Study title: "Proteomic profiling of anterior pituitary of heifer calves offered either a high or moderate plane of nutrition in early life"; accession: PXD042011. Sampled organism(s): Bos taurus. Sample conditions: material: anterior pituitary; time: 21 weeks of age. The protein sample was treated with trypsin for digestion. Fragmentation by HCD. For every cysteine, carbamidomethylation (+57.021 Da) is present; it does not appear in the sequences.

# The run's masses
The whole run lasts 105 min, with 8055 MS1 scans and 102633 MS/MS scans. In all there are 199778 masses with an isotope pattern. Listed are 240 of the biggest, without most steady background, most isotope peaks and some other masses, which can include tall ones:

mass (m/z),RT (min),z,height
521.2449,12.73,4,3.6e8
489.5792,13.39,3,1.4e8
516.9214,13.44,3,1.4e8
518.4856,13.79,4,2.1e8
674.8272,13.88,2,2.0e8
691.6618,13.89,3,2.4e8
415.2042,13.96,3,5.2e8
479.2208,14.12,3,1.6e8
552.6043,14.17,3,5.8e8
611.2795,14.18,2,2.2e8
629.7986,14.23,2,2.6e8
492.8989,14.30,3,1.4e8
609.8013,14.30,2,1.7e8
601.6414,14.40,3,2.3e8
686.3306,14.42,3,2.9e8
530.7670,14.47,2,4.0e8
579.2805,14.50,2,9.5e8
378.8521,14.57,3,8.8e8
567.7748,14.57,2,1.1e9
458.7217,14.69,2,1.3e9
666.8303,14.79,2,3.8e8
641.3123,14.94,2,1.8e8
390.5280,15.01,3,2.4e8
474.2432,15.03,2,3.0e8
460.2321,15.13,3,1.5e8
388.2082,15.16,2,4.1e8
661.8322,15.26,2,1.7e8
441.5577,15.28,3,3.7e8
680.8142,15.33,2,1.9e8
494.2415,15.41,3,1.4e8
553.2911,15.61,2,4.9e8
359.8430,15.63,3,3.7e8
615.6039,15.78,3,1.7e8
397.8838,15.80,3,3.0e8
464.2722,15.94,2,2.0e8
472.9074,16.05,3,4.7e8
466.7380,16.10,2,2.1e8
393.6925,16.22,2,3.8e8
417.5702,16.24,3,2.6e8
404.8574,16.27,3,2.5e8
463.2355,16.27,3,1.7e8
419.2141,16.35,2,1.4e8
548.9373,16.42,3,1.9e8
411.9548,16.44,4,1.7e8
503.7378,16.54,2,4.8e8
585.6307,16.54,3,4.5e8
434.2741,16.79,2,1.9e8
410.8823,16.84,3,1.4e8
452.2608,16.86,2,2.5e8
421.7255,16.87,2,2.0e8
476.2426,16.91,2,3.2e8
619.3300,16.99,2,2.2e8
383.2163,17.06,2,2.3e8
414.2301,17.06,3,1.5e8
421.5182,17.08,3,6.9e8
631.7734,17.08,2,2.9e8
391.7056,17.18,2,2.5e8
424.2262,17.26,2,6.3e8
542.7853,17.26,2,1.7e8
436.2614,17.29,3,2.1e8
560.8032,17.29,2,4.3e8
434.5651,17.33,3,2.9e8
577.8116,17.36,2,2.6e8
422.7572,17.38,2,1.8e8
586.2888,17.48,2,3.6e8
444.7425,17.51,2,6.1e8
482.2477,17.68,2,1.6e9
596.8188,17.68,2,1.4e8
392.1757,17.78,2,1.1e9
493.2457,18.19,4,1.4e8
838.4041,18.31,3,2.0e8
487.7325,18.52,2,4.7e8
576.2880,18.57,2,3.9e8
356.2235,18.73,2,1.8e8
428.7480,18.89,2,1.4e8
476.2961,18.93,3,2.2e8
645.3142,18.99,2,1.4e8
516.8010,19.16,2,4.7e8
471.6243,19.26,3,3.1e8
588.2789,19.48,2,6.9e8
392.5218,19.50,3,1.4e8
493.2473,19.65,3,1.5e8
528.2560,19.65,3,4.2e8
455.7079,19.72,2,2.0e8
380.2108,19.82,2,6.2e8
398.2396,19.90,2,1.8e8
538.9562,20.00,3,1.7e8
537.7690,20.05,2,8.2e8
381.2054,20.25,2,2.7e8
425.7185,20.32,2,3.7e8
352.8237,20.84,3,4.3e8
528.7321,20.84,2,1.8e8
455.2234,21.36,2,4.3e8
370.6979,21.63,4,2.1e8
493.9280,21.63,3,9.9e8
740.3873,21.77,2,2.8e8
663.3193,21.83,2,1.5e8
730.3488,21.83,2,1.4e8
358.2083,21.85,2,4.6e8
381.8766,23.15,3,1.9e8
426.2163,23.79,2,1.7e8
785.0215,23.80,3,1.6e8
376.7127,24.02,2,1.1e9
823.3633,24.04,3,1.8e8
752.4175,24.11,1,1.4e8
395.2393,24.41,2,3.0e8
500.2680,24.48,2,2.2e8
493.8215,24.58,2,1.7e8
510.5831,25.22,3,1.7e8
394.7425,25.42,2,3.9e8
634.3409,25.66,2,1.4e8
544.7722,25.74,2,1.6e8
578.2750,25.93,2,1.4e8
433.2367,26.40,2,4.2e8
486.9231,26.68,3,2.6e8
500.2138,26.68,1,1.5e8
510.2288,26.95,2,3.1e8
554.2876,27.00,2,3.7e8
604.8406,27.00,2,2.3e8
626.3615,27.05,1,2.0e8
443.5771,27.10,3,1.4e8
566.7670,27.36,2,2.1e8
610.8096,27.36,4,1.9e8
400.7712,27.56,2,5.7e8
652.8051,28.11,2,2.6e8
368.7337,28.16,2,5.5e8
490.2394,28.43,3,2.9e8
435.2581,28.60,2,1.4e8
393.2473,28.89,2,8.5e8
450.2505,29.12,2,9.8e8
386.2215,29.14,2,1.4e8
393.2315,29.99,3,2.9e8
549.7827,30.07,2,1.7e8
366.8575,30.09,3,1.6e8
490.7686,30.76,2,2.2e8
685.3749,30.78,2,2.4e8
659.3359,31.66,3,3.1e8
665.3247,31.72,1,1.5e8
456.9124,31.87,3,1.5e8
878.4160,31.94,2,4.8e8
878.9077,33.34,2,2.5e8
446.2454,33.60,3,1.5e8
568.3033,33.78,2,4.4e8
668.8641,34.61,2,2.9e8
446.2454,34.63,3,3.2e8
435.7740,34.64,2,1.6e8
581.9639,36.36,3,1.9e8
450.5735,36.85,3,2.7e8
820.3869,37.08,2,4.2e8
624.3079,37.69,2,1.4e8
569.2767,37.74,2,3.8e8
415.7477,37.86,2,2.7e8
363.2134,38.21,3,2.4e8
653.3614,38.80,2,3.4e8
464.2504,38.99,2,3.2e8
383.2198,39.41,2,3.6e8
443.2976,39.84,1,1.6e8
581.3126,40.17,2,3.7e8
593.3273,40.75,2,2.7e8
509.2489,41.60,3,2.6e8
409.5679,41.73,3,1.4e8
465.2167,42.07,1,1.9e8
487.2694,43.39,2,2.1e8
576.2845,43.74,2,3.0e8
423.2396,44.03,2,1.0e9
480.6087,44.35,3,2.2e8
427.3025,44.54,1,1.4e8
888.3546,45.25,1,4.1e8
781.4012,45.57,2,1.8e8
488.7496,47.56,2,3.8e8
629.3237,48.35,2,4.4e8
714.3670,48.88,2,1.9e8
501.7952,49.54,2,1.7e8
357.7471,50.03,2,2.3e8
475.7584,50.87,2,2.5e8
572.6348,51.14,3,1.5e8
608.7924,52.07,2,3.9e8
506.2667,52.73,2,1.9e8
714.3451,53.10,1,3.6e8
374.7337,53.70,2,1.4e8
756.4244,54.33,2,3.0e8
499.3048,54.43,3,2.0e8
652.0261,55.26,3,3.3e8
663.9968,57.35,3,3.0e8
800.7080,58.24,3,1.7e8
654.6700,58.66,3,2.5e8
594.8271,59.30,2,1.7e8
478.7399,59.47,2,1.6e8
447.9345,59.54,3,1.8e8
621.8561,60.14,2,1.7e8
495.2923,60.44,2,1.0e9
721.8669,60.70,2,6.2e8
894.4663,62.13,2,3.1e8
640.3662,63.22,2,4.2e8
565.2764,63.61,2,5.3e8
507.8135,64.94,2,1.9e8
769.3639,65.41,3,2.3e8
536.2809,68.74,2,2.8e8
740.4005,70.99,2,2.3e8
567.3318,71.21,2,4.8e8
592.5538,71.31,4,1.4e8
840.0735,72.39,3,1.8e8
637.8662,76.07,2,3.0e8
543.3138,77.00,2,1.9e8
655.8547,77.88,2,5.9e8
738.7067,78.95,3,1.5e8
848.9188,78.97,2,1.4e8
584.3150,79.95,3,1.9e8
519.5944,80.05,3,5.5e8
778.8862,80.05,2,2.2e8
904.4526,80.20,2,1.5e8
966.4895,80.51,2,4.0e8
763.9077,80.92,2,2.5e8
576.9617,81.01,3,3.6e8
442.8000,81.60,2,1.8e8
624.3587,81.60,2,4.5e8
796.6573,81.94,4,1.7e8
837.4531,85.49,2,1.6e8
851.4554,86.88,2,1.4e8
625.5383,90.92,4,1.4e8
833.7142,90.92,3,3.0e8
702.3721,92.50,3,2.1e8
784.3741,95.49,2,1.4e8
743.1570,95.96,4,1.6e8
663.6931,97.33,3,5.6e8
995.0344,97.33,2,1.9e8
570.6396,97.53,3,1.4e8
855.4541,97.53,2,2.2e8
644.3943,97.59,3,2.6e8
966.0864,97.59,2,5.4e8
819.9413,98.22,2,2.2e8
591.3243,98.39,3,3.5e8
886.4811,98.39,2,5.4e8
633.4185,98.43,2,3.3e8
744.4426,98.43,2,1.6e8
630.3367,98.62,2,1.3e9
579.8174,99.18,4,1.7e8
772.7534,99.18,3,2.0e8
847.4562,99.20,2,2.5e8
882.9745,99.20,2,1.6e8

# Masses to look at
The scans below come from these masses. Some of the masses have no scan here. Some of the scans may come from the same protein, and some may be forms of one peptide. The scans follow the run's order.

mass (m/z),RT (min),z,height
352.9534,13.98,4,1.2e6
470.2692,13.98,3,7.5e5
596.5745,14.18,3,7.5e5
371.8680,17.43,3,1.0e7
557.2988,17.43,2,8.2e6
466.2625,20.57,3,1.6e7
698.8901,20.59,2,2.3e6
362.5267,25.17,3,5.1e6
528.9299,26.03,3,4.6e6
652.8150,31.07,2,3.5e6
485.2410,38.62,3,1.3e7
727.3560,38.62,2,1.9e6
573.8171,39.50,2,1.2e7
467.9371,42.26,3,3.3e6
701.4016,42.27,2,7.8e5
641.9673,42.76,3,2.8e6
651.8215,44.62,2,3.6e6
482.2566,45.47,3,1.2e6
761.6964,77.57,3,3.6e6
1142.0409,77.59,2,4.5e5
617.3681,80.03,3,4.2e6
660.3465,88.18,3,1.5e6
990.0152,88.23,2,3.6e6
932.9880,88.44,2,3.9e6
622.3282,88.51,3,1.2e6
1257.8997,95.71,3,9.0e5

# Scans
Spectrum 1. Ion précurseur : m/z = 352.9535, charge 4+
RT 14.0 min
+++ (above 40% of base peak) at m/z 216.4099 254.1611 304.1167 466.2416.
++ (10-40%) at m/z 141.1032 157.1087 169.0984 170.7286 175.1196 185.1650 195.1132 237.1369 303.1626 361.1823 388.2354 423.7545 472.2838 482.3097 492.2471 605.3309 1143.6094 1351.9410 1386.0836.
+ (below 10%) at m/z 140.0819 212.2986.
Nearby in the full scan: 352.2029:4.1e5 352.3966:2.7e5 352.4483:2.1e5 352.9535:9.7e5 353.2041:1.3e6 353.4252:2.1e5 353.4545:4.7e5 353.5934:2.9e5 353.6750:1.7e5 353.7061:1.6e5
Suggested sequence: RPPDPAHRPLPR, high, 99%
Source protein: FAM20C golgi associated secretory pathway kinase (FAM20C, A0A3Q1N5X6)
Assignments: 175.1196 y1, 482.3097 y4, 388.2354 y6^2+, 423.7545 y7^2+, 472.2838 y8^2+, 254.1611 b2, 466.2416 b4, 157.1087 y1-18, 237.1369 b2-17, 141.1032 internal-PA-28, 169.0984 internal-PA, 195.1132 internal-PP

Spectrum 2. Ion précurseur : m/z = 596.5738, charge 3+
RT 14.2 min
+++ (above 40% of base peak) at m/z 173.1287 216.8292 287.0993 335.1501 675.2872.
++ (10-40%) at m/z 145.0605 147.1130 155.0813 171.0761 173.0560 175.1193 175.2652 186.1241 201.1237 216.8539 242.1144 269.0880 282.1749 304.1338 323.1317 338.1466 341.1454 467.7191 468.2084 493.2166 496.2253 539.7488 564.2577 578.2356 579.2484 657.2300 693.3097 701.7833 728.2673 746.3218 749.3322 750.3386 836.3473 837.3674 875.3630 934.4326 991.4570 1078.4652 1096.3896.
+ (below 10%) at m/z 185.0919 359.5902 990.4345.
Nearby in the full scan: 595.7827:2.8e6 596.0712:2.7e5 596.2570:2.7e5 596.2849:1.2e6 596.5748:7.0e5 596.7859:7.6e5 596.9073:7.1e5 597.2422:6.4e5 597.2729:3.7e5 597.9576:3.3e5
Suggested sequence: DGNVTCEHEAPGADCR, high, 99%
Source protein: Fascin (FSCN1, Q3MHK9)
Assignments: 175.1193 y1, 335.1501 y2, 578.2356 y5, 675.2872 y6, 338.1466 y6^2+, 746.3218 y7, 875.3630 y8, 701.7833 y12^2+, 173.0560 b2, 287.0993 b3, 269.0880 b3-18, 1096.3896 b10-17, 145.0605 a2, 155.0813 internal-PG, 173.1287 internal-VT-28, 201.1237 internal-VT, 341.1454 internal-PGAD

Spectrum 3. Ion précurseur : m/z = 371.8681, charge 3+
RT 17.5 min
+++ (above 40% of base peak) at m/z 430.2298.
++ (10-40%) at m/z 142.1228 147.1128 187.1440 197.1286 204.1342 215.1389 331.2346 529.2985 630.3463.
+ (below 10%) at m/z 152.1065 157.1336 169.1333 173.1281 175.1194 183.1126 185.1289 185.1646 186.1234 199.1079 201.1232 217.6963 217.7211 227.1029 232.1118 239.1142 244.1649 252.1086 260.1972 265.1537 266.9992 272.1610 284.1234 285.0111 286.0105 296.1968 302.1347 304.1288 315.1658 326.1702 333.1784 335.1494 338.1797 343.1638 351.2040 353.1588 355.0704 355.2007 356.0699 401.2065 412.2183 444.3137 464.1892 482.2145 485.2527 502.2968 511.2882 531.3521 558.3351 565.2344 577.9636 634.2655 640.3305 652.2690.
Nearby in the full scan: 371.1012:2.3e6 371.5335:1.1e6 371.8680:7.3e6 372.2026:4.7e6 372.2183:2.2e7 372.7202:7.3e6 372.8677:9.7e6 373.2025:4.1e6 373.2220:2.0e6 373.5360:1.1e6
Suggested sequence: GGHTETSLALK, fairly high, 90%
Source protein: von Willebrand factor A domain-containing protein 2 (VWA2, A0A3Q1N9F2)
Assignments: 147.1128 y1, 260.1972 y2, 331.2346 y3, 444.3137 y4, 531.3521 y5, 252.1086 b3, 353.1588 b4, 335.1494 b4-18, 464.1892 b5-18, 565.2344 b6-18, 652.2690 b7-18

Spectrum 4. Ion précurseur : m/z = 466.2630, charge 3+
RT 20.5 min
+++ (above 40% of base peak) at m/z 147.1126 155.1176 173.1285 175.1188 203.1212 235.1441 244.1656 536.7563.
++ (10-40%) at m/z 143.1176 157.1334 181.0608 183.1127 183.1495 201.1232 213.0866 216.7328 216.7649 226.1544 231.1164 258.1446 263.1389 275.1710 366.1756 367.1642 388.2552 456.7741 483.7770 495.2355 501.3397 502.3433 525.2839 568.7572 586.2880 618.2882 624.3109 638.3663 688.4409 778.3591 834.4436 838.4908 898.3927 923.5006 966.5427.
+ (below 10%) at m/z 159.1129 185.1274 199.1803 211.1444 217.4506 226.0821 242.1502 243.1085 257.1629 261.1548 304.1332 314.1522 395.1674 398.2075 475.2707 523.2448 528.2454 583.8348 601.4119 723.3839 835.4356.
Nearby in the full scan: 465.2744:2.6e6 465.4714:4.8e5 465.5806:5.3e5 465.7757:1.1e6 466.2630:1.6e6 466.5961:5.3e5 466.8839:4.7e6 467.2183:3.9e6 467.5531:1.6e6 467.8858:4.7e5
Suggested sequence: VMTVQGGARPGVPK, fairly high, 90%
Source protein: von Willebrand factor A domain-containing protein 2 (VWA2, A0A3Q1N9F2)
Assignments: 147.1126 y1, 244.1656 y2, 838.4908 y9, 966.5427 y10, 483.7770 y10^2+, 583.8348 y12^2+, 231.1164 b2, 226.1544 y2-18, 314.1522 b3-18, 203.1212 a2, 243.1085 internal-QGG

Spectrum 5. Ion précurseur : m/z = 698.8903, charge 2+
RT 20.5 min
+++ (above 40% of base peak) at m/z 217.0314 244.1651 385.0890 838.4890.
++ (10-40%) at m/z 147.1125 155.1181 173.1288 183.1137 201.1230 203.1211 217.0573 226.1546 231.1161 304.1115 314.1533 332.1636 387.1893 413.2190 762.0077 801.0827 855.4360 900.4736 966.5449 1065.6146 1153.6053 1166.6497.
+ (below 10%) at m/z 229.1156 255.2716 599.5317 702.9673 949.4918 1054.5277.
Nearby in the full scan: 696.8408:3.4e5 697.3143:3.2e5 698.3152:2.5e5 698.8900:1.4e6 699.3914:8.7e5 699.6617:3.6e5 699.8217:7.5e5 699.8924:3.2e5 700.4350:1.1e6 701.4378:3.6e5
Same neutral mass as scan 4, at another charge and at about the same time. Shared peaks include that scan's b2, y1, y2, y9 and y10.
Suggested sequence: VMTVQGGARPGVPK, high, 99%
Source protein: von Willebrand factor A domain-containing protein 2 (VWA2, A0A3Q1N9F2)
Assignments: 147.1125 y1, 244.1651 y2, 838.4890 y9, 966.5449 y10, 1065.6146 y11, 231.1161 b2, 332.1636 b3, 900.4736 b9, 1153.6053 b12, 226.1546 y2-18, 314.1533 b3-18, 413.2190 b4-18, 203.1211 a2, 173.1288 internal-TV-28, 183.1137 internal-TV-18, 201.1230 internal-TV

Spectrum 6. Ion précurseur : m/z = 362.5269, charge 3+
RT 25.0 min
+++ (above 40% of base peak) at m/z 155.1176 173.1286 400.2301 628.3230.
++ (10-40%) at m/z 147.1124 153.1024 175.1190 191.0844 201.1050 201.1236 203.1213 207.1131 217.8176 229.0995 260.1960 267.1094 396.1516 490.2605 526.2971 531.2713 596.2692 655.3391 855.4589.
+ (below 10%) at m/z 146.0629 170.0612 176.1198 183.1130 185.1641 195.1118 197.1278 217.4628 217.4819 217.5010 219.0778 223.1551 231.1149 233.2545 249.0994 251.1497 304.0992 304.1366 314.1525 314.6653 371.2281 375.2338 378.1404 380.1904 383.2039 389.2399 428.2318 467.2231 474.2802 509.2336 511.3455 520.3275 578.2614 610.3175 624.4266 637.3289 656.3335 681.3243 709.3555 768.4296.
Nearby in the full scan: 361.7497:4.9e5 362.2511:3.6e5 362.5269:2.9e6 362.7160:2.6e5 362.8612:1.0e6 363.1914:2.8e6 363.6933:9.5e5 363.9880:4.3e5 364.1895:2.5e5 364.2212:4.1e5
Suggested sequence: VMSIEHEIK, high, 99%
Source protein: Signal transducer and activator of transcription (STAT1, A0A3Q1ME65)
Assignments: 147.1124 y1, 260.1960 y2, 389.2399 y3, 526.2971 y4, 655.3391 y5, 768.4296 y6, 855.4589 y7, 428.2318 y7^2+, 231.1149 b2, 371.2281 y3-18, 637.3289 y5-18, 203.1213 a2

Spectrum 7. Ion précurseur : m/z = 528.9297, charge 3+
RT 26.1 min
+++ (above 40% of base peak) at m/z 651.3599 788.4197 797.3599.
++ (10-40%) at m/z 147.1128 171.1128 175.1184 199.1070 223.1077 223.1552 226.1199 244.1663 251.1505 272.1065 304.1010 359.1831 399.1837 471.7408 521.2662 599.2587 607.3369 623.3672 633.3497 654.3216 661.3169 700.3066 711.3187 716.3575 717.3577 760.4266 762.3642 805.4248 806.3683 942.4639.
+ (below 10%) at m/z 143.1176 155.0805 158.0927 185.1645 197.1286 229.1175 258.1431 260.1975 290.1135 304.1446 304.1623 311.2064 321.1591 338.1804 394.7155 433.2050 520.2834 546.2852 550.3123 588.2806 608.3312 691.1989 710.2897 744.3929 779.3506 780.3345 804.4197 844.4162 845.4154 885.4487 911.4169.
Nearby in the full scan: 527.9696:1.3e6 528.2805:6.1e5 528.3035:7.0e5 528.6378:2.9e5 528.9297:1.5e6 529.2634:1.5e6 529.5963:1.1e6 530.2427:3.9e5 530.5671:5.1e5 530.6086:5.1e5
Suggested sequence: RVFFTHPTTCYR, high, 99%
Source protein: von Willebrand factor A domain-containing protein 2 (VWA2, A0A3Q1N9F2)
Assignments: 175.1184 y1, 338.1804 y2, 599.2587 y4, 700.3066 y5, 797.3599 y6, 399.1837 y6^2+, 550.3123 b4, 651.3599 b5, 788.4197 b6, 394.7155 b6^2+, 158.0927 y1-17, 779.3506 y6-18, 780.3345 y6-17, 633.3497 b5-18, 623.3672 a5, 760.4266 a6

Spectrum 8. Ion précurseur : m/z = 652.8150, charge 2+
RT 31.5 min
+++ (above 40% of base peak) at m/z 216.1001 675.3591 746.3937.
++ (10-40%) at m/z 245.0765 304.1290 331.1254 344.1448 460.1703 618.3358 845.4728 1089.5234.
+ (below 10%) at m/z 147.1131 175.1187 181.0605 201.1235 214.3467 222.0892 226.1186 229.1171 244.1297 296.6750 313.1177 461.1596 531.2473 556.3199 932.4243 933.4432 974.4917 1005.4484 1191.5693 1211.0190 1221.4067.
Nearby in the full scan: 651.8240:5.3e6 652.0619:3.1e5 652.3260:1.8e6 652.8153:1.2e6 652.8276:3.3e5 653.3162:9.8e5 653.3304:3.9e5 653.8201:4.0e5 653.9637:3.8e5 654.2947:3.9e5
Suggested sequence: SQDEVAGPAGFAR, high, 99%
Source protein: von Willebrand factor A domain-containing protein 2 (VWA2, A0A3Q1N9F2)
Assignments: 175.1187 y1, 618.3358 y6, 675.3591 y7, 746.3937 y8, 845.4728 y9, 974.4917 y10, 1089.5234 y11, 216.1001 b2, 331.1254 b3, 460.1703 b4, 313.1177 b3-18, 201.1235 internal-EV-28, 226.1186 internal-AGP, 229.1171 internal-EV, 245.0765 internal-DE, 344.1448 internal-DEV

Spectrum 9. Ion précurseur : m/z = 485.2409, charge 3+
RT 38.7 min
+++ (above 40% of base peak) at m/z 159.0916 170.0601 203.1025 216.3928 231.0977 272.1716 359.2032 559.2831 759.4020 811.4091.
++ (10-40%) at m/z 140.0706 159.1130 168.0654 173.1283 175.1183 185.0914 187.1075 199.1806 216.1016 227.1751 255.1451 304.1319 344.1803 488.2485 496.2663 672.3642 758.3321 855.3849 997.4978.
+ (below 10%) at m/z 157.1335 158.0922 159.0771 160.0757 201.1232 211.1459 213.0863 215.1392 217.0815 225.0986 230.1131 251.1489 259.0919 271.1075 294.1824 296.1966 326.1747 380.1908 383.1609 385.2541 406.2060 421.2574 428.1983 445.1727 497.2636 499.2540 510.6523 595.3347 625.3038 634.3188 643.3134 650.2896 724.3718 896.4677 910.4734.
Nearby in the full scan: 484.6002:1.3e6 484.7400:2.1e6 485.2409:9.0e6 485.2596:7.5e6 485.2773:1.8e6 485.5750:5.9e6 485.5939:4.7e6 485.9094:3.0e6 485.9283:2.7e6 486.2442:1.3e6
Suggested sequence: WEELHSLASEPR, high, 99%
Source protein: von Willebrand factor A domain-containing protein 2 (VWA2, A0A3Q1N9F2)
Assignments: 175.1183 y1, 272.1716 y2, 488.2485 y4, 559.2831 y5, 672.3642 y6, 759.4020 y7, 896.4677 y8, 634.3188 y11^2+, 445.1727 b3, 158.0922 y1-17, 255.1451 y2-17, 496.2663 y9-18^2+, 625.3038 y11-18^2+, 380.1908 internal-ELH, 159.0916 imm W
Another precursor seems to contribute: TELISVSEVHPSR (3+), giving 231.0977 b2, 344.1803 b3, 359.2032 y3, 595.3347 y5, 724.3718 y6, 811.4091 y7, 910.4734 y8

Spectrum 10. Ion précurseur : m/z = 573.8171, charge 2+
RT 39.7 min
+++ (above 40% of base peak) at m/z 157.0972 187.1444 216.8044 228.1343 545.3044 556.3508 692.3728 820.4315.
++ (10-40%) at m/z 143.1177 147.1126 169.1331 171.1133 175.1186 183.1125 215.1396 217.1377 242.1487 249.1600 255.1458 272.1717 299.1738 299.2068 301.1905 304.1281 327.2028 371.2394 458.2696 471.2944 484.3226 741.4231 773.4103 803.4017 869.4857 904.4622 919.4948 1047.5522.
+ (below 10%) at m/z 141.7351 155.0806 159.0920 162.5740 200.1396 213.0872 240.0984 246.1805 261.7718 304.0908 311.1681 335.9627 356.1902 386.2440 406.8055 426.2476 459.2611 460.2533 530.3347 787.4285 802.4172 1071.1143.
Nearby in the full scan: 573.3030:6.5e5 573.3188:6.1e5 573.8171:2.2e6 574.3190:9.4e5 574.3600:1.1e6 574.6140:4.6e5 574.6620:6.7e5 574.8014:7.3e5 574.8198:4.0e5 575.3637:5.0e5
Suggested sequence: VGAVQFSSVPR, high, 99%
Source protein: von Willebrand factor A domain-containing protein 2 (VWA2, A0A3Q1N9F2)
Assignments: 175.1186 y1, 272.1717 y2, 371.2394 y3, 458.2696 y4, 545.3044 y5, 692.3728 y6, 820.4315 y7, 919.4948 y8, 460.2533 y8^2+, 1047.5522 y10, 157.0972 b2, 228.1343 b3, 327.2028 b4, 255.1458 y2-17, 802.4172 y7-18, 803.4017 y7-17, 200.1396 a3, 299.2068 a4, 143.1177 internal-AV-28, 171.1133 internal-AV, 299.1738 internal-AVQ, 356.1902 internal-GAVQ

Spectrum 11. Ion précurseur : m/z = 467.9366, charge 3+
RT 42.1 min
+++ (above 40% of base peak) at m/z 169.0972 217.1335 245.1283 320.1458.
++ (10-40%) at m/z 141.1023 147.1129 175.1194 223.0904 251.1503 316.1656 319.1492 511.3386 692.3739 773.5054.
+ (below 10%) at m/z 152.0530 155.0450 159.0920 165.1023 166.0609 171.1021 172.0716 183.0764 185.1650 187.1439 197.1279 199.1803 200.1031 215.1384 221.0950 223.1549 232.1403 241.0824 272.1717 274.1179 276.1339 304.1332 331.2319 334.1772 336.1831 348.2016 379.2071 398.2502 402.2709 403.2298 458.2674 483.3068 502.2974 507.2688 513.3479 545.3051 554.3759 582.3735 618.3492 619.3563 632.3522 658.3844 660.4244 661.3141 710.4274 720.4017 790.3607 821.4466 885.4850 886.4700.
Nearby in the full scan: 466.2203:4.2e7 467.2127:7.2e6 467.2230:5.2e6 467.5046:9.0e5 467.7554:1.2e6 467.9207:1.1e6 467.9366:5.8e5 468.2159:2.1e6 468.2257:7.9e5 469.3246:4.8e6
Compared with scan 10, the neutral mass is about 255.17 Da heavier. The peaks in common include scan 10's y1, y2, y5 and y6. Moved by the same mass: scan 10's b3 to 483.3068 (b5 here), b4 to 582.3735 (b6 here).
Suggested sequence: VRVGAVQFSSVPR, fairly high, 90%
Source protein: von Willebrand factor A domain-containing protein 2 (VWA2, A0A3Q1N9F2)
Assignments: 175.1194 y1, 272.1717 y2, 545.3051 y5, 692.3739 y6, 483.3068 b5, 582.3735 b6, 710.4274 b7, 554.3759 a6

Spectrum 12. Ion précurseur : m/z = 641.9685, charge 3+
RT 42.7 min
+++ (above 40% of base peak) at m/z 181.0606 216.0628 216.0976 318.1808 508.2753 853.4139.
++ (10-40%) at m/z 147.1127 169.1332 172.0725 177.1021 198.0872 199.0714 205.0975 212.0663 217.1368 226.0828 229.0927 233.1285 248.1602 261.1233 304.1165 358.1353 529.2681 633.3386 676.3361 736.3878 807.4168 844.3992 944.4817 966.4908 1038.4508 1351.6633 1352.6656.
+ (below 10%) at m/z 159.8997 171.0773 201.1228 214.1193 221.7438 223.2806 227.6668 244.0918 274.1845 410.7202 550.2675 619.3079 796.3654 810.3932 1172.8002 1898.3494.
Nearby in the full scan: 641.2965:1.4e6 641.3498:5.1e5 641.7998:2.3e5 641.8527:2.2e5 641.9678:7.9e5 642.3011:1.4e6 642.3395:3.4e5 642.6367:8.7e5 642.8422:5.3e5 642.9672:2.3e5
Suggested sequence: SQNGGEPYFHAVEPYTK, high, 99%
Source protein: Signal transducer and activator of transcription (STAT1, A0A3Q1ME65)
Assignments: 147.1127 y1, 248.1602 y2, 508.2753 y4, 736.3878 y6, 807.4168 y7, 944.4817 y8, 1351.6633 y11, 676.3361 y11^2+, 216.0976 b2, 619.3079 y5-18, 198.0872 b2-18, 199.0714 b2-17, 226.0828 internal-GGE-18, 229.0927 internal-NGG, 244.0918 internal-GGE, 358.1353 internal-NGGE

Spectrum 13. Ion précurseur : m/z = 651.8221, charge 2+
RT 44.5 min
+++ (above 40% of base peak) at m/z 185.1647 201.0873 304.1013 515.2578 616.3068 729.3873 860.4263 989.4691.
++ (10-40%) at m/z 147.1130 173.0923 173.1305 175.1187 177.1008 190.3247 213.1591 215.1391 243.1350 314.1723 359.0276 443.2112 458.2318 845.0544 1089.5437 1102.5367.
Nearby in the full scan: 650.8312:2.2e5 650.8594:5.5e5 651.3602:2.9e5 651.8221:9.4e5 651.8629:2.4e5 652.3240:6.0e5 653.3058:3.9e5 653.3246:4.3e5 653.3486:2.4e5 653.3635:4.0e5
Suggested sequence: AELEMITGGPER, high, 99%
Source protein: von Willebrand factor A domain-containing protein 2 (VWA2, A0A3Q1N9F2)
Assignments: 175.1187 y1, 458.2318 y4, 515.2578 y5, 616.3068 y6, 729.3873 y7, 860.4263 y8, 989.4691 y9, 1102.5367 y10, 201.0873 b2, 314.1723 b3, 443.2112 b4, 173.0923 a2, 215.1391 internal-IT, 243.1350 internal-EL

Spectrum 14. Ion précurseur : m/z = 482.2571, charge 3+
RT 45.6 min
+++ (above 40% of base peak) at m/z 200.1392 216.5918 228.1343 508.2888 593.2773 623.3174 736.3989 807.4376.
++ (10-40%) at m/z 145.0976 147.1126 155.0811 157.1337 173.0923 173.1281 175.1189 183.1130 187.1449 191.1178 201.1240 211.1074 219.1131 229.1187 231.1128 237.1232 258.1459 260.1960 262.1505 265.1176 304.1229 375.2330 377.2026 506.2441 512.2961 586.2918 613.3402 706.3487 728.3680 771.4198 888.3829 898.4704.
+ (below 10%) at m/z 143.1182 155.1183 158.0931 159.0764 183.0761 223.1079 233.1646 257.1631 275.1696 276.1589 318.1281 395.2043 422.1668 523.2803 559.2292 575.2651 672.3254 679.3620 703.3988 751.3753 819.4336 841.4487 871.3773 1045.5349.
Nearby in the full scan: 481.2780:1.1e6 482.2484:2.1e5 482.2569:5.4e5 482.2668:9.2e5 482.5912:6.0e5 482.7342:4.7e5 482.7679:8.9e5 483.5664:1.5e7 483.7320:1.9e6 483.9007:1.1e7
Suggested sequence: VQTAFGLDTHLSR, high, 99%
Source protein: von Willebrand factor A domain-containing protein 2 (VWA2, A0A3Q1N9F2)
Assignments: 175.1189 y1, 262.1505 y2, 375.2330 y3, 512.2961 y4, 613.3402 y5, 728.3680 y6, 841.4487 y7, 898.4704 y8, 1045.5349 y9, 523.2803 y9^2+, 228.1343 b2, 158.0931 y1-17, 211.1074 b2-17, 586.2918 b6-18, 200.1392 a2

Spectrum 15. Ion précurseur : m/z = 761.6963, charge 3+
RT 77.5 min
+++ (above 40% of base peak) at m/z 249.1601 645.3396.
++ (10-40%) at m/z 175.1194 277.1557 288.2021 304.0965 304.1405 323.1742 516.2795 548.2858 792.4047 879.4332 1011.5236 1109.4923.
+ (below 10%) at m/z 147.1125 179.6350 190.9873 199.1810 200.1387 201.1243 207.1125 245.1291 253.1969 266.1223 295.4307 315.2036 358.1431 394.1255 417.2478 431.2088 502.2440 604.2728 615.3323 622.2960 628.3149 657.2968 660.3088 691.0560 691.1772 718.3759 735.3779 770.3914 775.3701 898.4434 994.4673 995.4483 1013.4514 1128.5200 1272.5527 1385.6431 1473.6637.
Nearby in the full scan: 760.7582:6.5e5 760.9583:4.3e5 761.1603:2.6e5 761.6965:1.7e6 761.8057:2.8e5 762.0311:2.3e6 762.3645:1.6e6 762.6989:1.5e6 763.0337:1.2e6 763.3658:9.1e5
Suggested sequence: YLEQVHQLYDDSFPMEIR, high, 99%
Source protein: Signal transducer and activator of transcription (STAT1, A0A3Q1ME65)
Assignments: 175.1194 y1, 288.2021 y2, 417.2478 y3, 548.2858 y4, 645.3396 y5, 323.1742 y5^2+, 792.4047 y6, 879.4332 y7, 994.4673 y8, 1109.4923 y9, 1272.5527 y10, 1385.6431 y11, 277.1557 b2, 770.3914 b6, 898.4434 b7, 1011.5236 b8, 628.3149 y5-17, 775.3701 y6-17, 995.4483 y16-17^2+, 1473.6637 b12-18, 249.1601 a2, 245.1291 internal-FP, 358.1431 internal-PME, 394.1255 internal-YDD

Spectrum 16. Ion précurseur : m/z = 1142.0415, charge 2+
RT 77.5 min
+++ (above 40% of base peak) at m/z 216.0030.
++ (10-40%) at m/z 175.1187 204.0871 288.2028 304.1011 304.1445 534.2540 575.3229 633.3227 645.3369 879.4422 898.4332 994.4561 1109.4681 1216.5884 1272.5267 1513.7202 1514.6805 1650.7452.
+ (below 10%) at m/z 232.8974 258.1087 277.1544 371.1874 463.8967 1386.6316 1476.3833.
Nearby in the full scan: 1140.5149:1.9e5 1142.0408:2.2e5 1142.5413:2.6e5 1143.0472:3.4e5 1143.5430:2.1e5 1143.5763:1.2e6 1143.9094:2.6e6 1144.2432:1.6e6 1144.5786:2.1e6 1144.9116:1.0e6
Same neutral mass as scan 15, in a different charge state and at about the same time. Recurring here: scan 15's b2, b7, y1, y2, y5, y7 and y8.
Suggested sequence: YLEQVHQLYDDSFPMEIR, high, 99%
Source protein: Signal transducer and activator of transcription (STAT1, A0A3Q1ME65)
Assignments: 175.1187 y1, 288.2028 y2, 645.3369 y5, 879.4422 y7, 994.4561 y8, 1650.7452 y13, 277.1544 b2, 534.2540 b4, 633.3227 b5, 898.4332 b7, 1386.6316 b11-18, 258.1087 internal-EQ

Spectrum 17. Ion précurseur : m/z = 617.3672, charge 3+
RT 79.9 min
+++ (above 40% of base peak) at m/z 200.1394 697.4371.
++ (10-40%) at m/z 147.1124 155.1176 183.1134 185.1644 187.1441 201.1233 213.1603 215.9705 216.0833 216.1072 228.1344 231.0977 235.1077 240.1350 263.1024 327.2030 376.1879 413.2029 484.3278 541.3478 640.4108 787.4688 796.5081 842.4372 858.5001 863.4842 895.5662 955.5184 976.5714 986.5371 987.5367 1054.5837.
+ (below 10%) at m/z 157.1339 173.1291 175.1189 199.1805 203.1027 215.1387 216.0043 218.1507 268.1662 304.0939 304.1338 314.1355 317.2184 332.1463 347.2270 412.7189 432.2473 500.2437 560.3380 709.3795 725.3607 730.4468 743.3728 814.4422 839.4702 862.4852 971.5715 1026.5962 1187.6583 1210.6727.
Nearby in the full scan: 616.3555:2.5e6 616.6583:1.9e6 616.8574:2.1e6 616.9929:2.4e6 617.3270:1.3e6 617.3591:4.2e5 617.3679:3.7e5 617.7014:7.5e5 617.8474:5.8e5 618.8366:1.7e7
Suggested sequence: LRDN(+0.98)GVSVLVVGVGPVLR, fairly high, 90%
Source protein: von Willebrand factor A domain-containing protein 2 (VWA2, A0A3Q1N9F2)
Assignments: 175.1189 y1, 484.3278 y4, 541.3478 y5, 640.4108 y6, 697.4371 y7, 796.5081 y8, 895.5662 y9, 500.2437 b4, 743.3728 b7, 842.4372 b8, 955.5184 b9, 1054.5837 b10, 1210.6727 b12, 725.3607 b7-18, 412.7189 b8-18^2+, 413.2029 b8-17^2+, 814.4422 a8, 1026.5962 a10

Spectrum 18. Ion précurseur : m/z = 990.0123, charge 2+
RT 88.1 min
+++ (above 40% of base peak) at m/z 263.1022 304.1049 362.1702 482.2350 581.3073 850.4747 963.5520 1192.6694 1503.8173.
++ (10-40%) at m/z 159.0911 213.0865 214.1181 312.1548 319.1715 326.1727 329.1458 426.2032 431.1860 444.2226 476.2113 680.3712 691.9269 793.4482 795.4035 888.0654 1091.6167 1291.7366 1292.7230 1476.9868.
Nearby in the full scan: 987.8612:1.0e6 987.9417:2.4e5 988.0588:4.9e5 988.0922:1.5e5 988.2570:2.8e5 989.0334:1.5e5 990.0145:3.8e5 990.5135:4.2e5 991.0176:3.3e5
Suggested sequence: FDVNPDVTQIGLVVYGSR, high, 99%
Source protein: von Willebrand factor A domain-containing protein 2 (VWA2, A0A3Q1N9F2)
Assignments: 319.1715 y3, 482.2350 y4, 581.3073 y5, 680.3712 y6, 793.4482 y7, 850.4747 y8, 963.5520 y9, 1091.6167 y10, 1192.6694 y11, 1291.7366 y12, 1503.8173 y14, 263.1022 b2, 362.1702 b3, 476.2113 b4, 213.0865 internal-PD, 214.1181 internal-VN, 312.1548 internal-PDV, 329.1458 internal-DVN

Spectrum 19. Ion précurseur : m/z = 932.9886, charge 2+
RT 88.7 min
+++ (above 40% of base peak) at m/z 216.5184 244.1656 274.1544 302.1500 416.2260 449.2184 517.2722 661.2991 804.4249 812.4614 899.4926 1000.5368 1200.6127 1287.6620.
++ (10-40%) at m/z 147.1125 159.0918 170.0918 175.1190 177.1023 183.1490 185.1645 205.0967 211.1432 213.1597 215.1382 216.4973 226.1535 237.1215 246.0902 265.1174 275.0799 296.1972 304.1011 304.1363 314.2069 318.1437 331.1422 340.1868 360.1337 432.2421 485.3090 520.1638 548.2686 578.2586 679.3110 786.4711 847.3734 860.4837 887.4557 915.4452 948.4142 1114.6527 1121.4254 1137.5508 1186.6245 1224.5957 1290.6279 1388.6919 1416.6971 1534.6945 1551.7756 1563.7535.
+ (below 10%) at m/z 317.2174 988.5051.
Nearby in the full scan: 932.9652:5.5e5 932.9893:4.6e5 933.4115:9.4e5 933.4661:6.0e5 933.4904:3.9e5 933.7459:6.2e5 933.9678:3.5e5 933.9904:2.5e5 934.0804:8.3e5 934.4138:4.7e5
Suggested sequence: VLTYTSPQDLFDQIPK, high, 99%
Source protein: von Willebrand factor A domain-containing protein 2 (VWA2, A0A3Q1N9F2)
Assignments: 147.1125 y1, 244.1656 y2, 485.3090 y4, 860.4837 y7, 1200.6127 y10, 1287.6620 y11, 1388.6919 y12, 1551.7756 y13, 213.1597 b2, 314.2069 b3, 226.1535 y2-18, 296.1972 b3-18, 185.1645 a2

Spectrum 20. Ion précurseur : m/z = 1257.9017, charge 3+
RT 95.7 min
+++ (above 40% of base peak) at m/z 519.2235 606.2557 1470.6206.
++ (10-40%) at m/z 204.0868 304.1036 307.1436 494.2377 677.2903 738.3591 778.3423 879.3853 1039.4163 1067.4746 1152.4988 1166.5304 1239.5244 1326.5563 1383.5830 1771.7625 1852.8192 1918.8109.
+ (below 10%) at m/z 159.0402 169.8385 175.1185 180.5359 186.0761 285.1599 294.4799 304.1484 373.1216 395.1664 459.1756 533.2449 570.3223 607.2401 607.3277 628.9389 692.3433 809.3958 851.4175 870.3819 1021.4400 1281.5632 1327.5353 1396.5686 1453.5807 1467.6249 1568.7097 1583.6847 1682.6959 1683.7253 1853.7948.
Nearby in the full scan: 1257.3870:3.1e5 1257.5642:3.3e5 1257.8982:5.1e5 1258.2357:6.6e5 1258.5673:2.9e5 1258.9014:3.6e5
Suggested sequence: EQHVLMAEEVDDATNGLFSTLSGSSICTTASPDCK selected as M+1, high, 98%
Source protein: von Willebrand factor A domain-containing protein 2 (VWA2, A0A3Q1N9F2)
Assignments: 307.1436 y2, 519.2235 y4, 606.2557 y5, 677.2903 y6, 778.3423 y7, 879.3853 y8, 1039.4163 y9, 1152.4988 y10, 1239.5244 y11, 1326.5563 y12, 1383.5830 y13, 1470.6206 y14, 1583.6847 y15, 1771.7625 y17, 395.1664 b3, 494.2377 b4, 607.3277 b5, 738.3591 b6, 809.3958 b7, 1067.4746 b9, 1166.5304 b10, 1281.5632 b11, 1467.6249 b13, 1568.7097 b14, 870.3819 b16^2+, 1852.8192 b17, 1453.5807 y14-17

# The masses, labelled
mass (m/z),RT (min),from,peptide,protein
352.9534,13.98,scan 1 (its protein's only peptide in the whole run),RPPDPAHRPLPR,FAM20C (rests on one peptide)
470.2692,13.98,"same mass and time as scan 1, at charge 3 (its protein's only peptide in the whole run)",RPPDPAHRPLPR,FAM20C (rests on one peptide)
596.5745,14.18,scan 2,DGNVTCEHEAPGADCR,FSCN1
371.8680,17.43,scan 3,GGHTETSLALK,VWA2
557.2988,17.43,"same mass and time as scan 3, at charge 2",GGHTETSLALK,VWA2
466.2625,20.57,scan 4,VMTVQGGARPGVPK,VWA2
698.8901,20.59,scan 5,VMTVQGGARPGVPK,VWA2
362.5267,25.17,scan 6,VMSIEHEIK,STAT1
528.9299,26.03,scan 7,RVFFTHPTTCYR,VWA2
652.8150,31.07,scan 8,SQDEVAGPAGFAR,VWA2
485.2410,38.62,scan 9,WEELHSLASEPR,VWA2
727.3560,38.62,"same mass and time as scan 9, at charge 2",WEELHSLASEPR,VWA2
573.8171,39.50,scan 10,VGAVQFSSVPR,VWA2
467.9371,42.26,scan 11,VRVGAVQFSSVPR,VWA2
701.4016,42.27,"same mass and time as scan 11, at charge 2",VRVGAVQFSSVPR,VWA2
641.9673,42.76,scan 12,SQNGGEPYFHAVEPYTK,STAT1
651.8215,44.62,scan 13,AELEMITGGPER,VWA2
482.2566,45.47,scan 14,VQTAFGLDTHLSR,VWA2
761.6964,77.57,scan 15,YLEQVHQLYDDSFPMEIR,STAT1
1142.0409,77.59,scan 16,YLEQVHQLYDDSFPMEIR,STAT1
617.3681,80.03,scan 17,LRDN(+0.98)GVSVLVVGVGPVLR,VWA2
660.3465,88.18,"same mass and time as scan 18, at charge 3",FDVNPDVTQIGLVVYGSR,VWA2
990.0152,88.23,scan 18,FDVNPDVTQIGLVVYGSR,VWA2
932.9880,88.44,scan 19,VLTYTSPQDLFDQIPK,VWA2
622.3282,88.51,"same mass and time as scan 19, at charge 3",VLTYTSPQDLFDQIPK,VWA2
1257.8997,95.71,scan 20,EQHVLMAEEVDDATNGLFSTLSGSSICTTASPDCK selected as M+1,VWA2

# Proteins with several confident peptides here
- Scans 3, 4, 5, 7, 8, 9, 10, 11, 13, 14, 17, 18, 19 and 20: 13 peptides of von Willebrand factor A domain-containing protein 2 (VWA2, A0A3Q1N9F2). These scans cover residues 133-145, 170-180, 235-281, 326-337, 502-514, 530-557, 606-636, 666-679 and 700-717 of its 833 residues.
- Scans 6, 12, 15 and 16: 3 peptides of Signal transducer and activator of transcription (STAT1, A0A3Q1ME65). These scans cover residues 82-99, 221-229 and 688-704 of its 817 residues.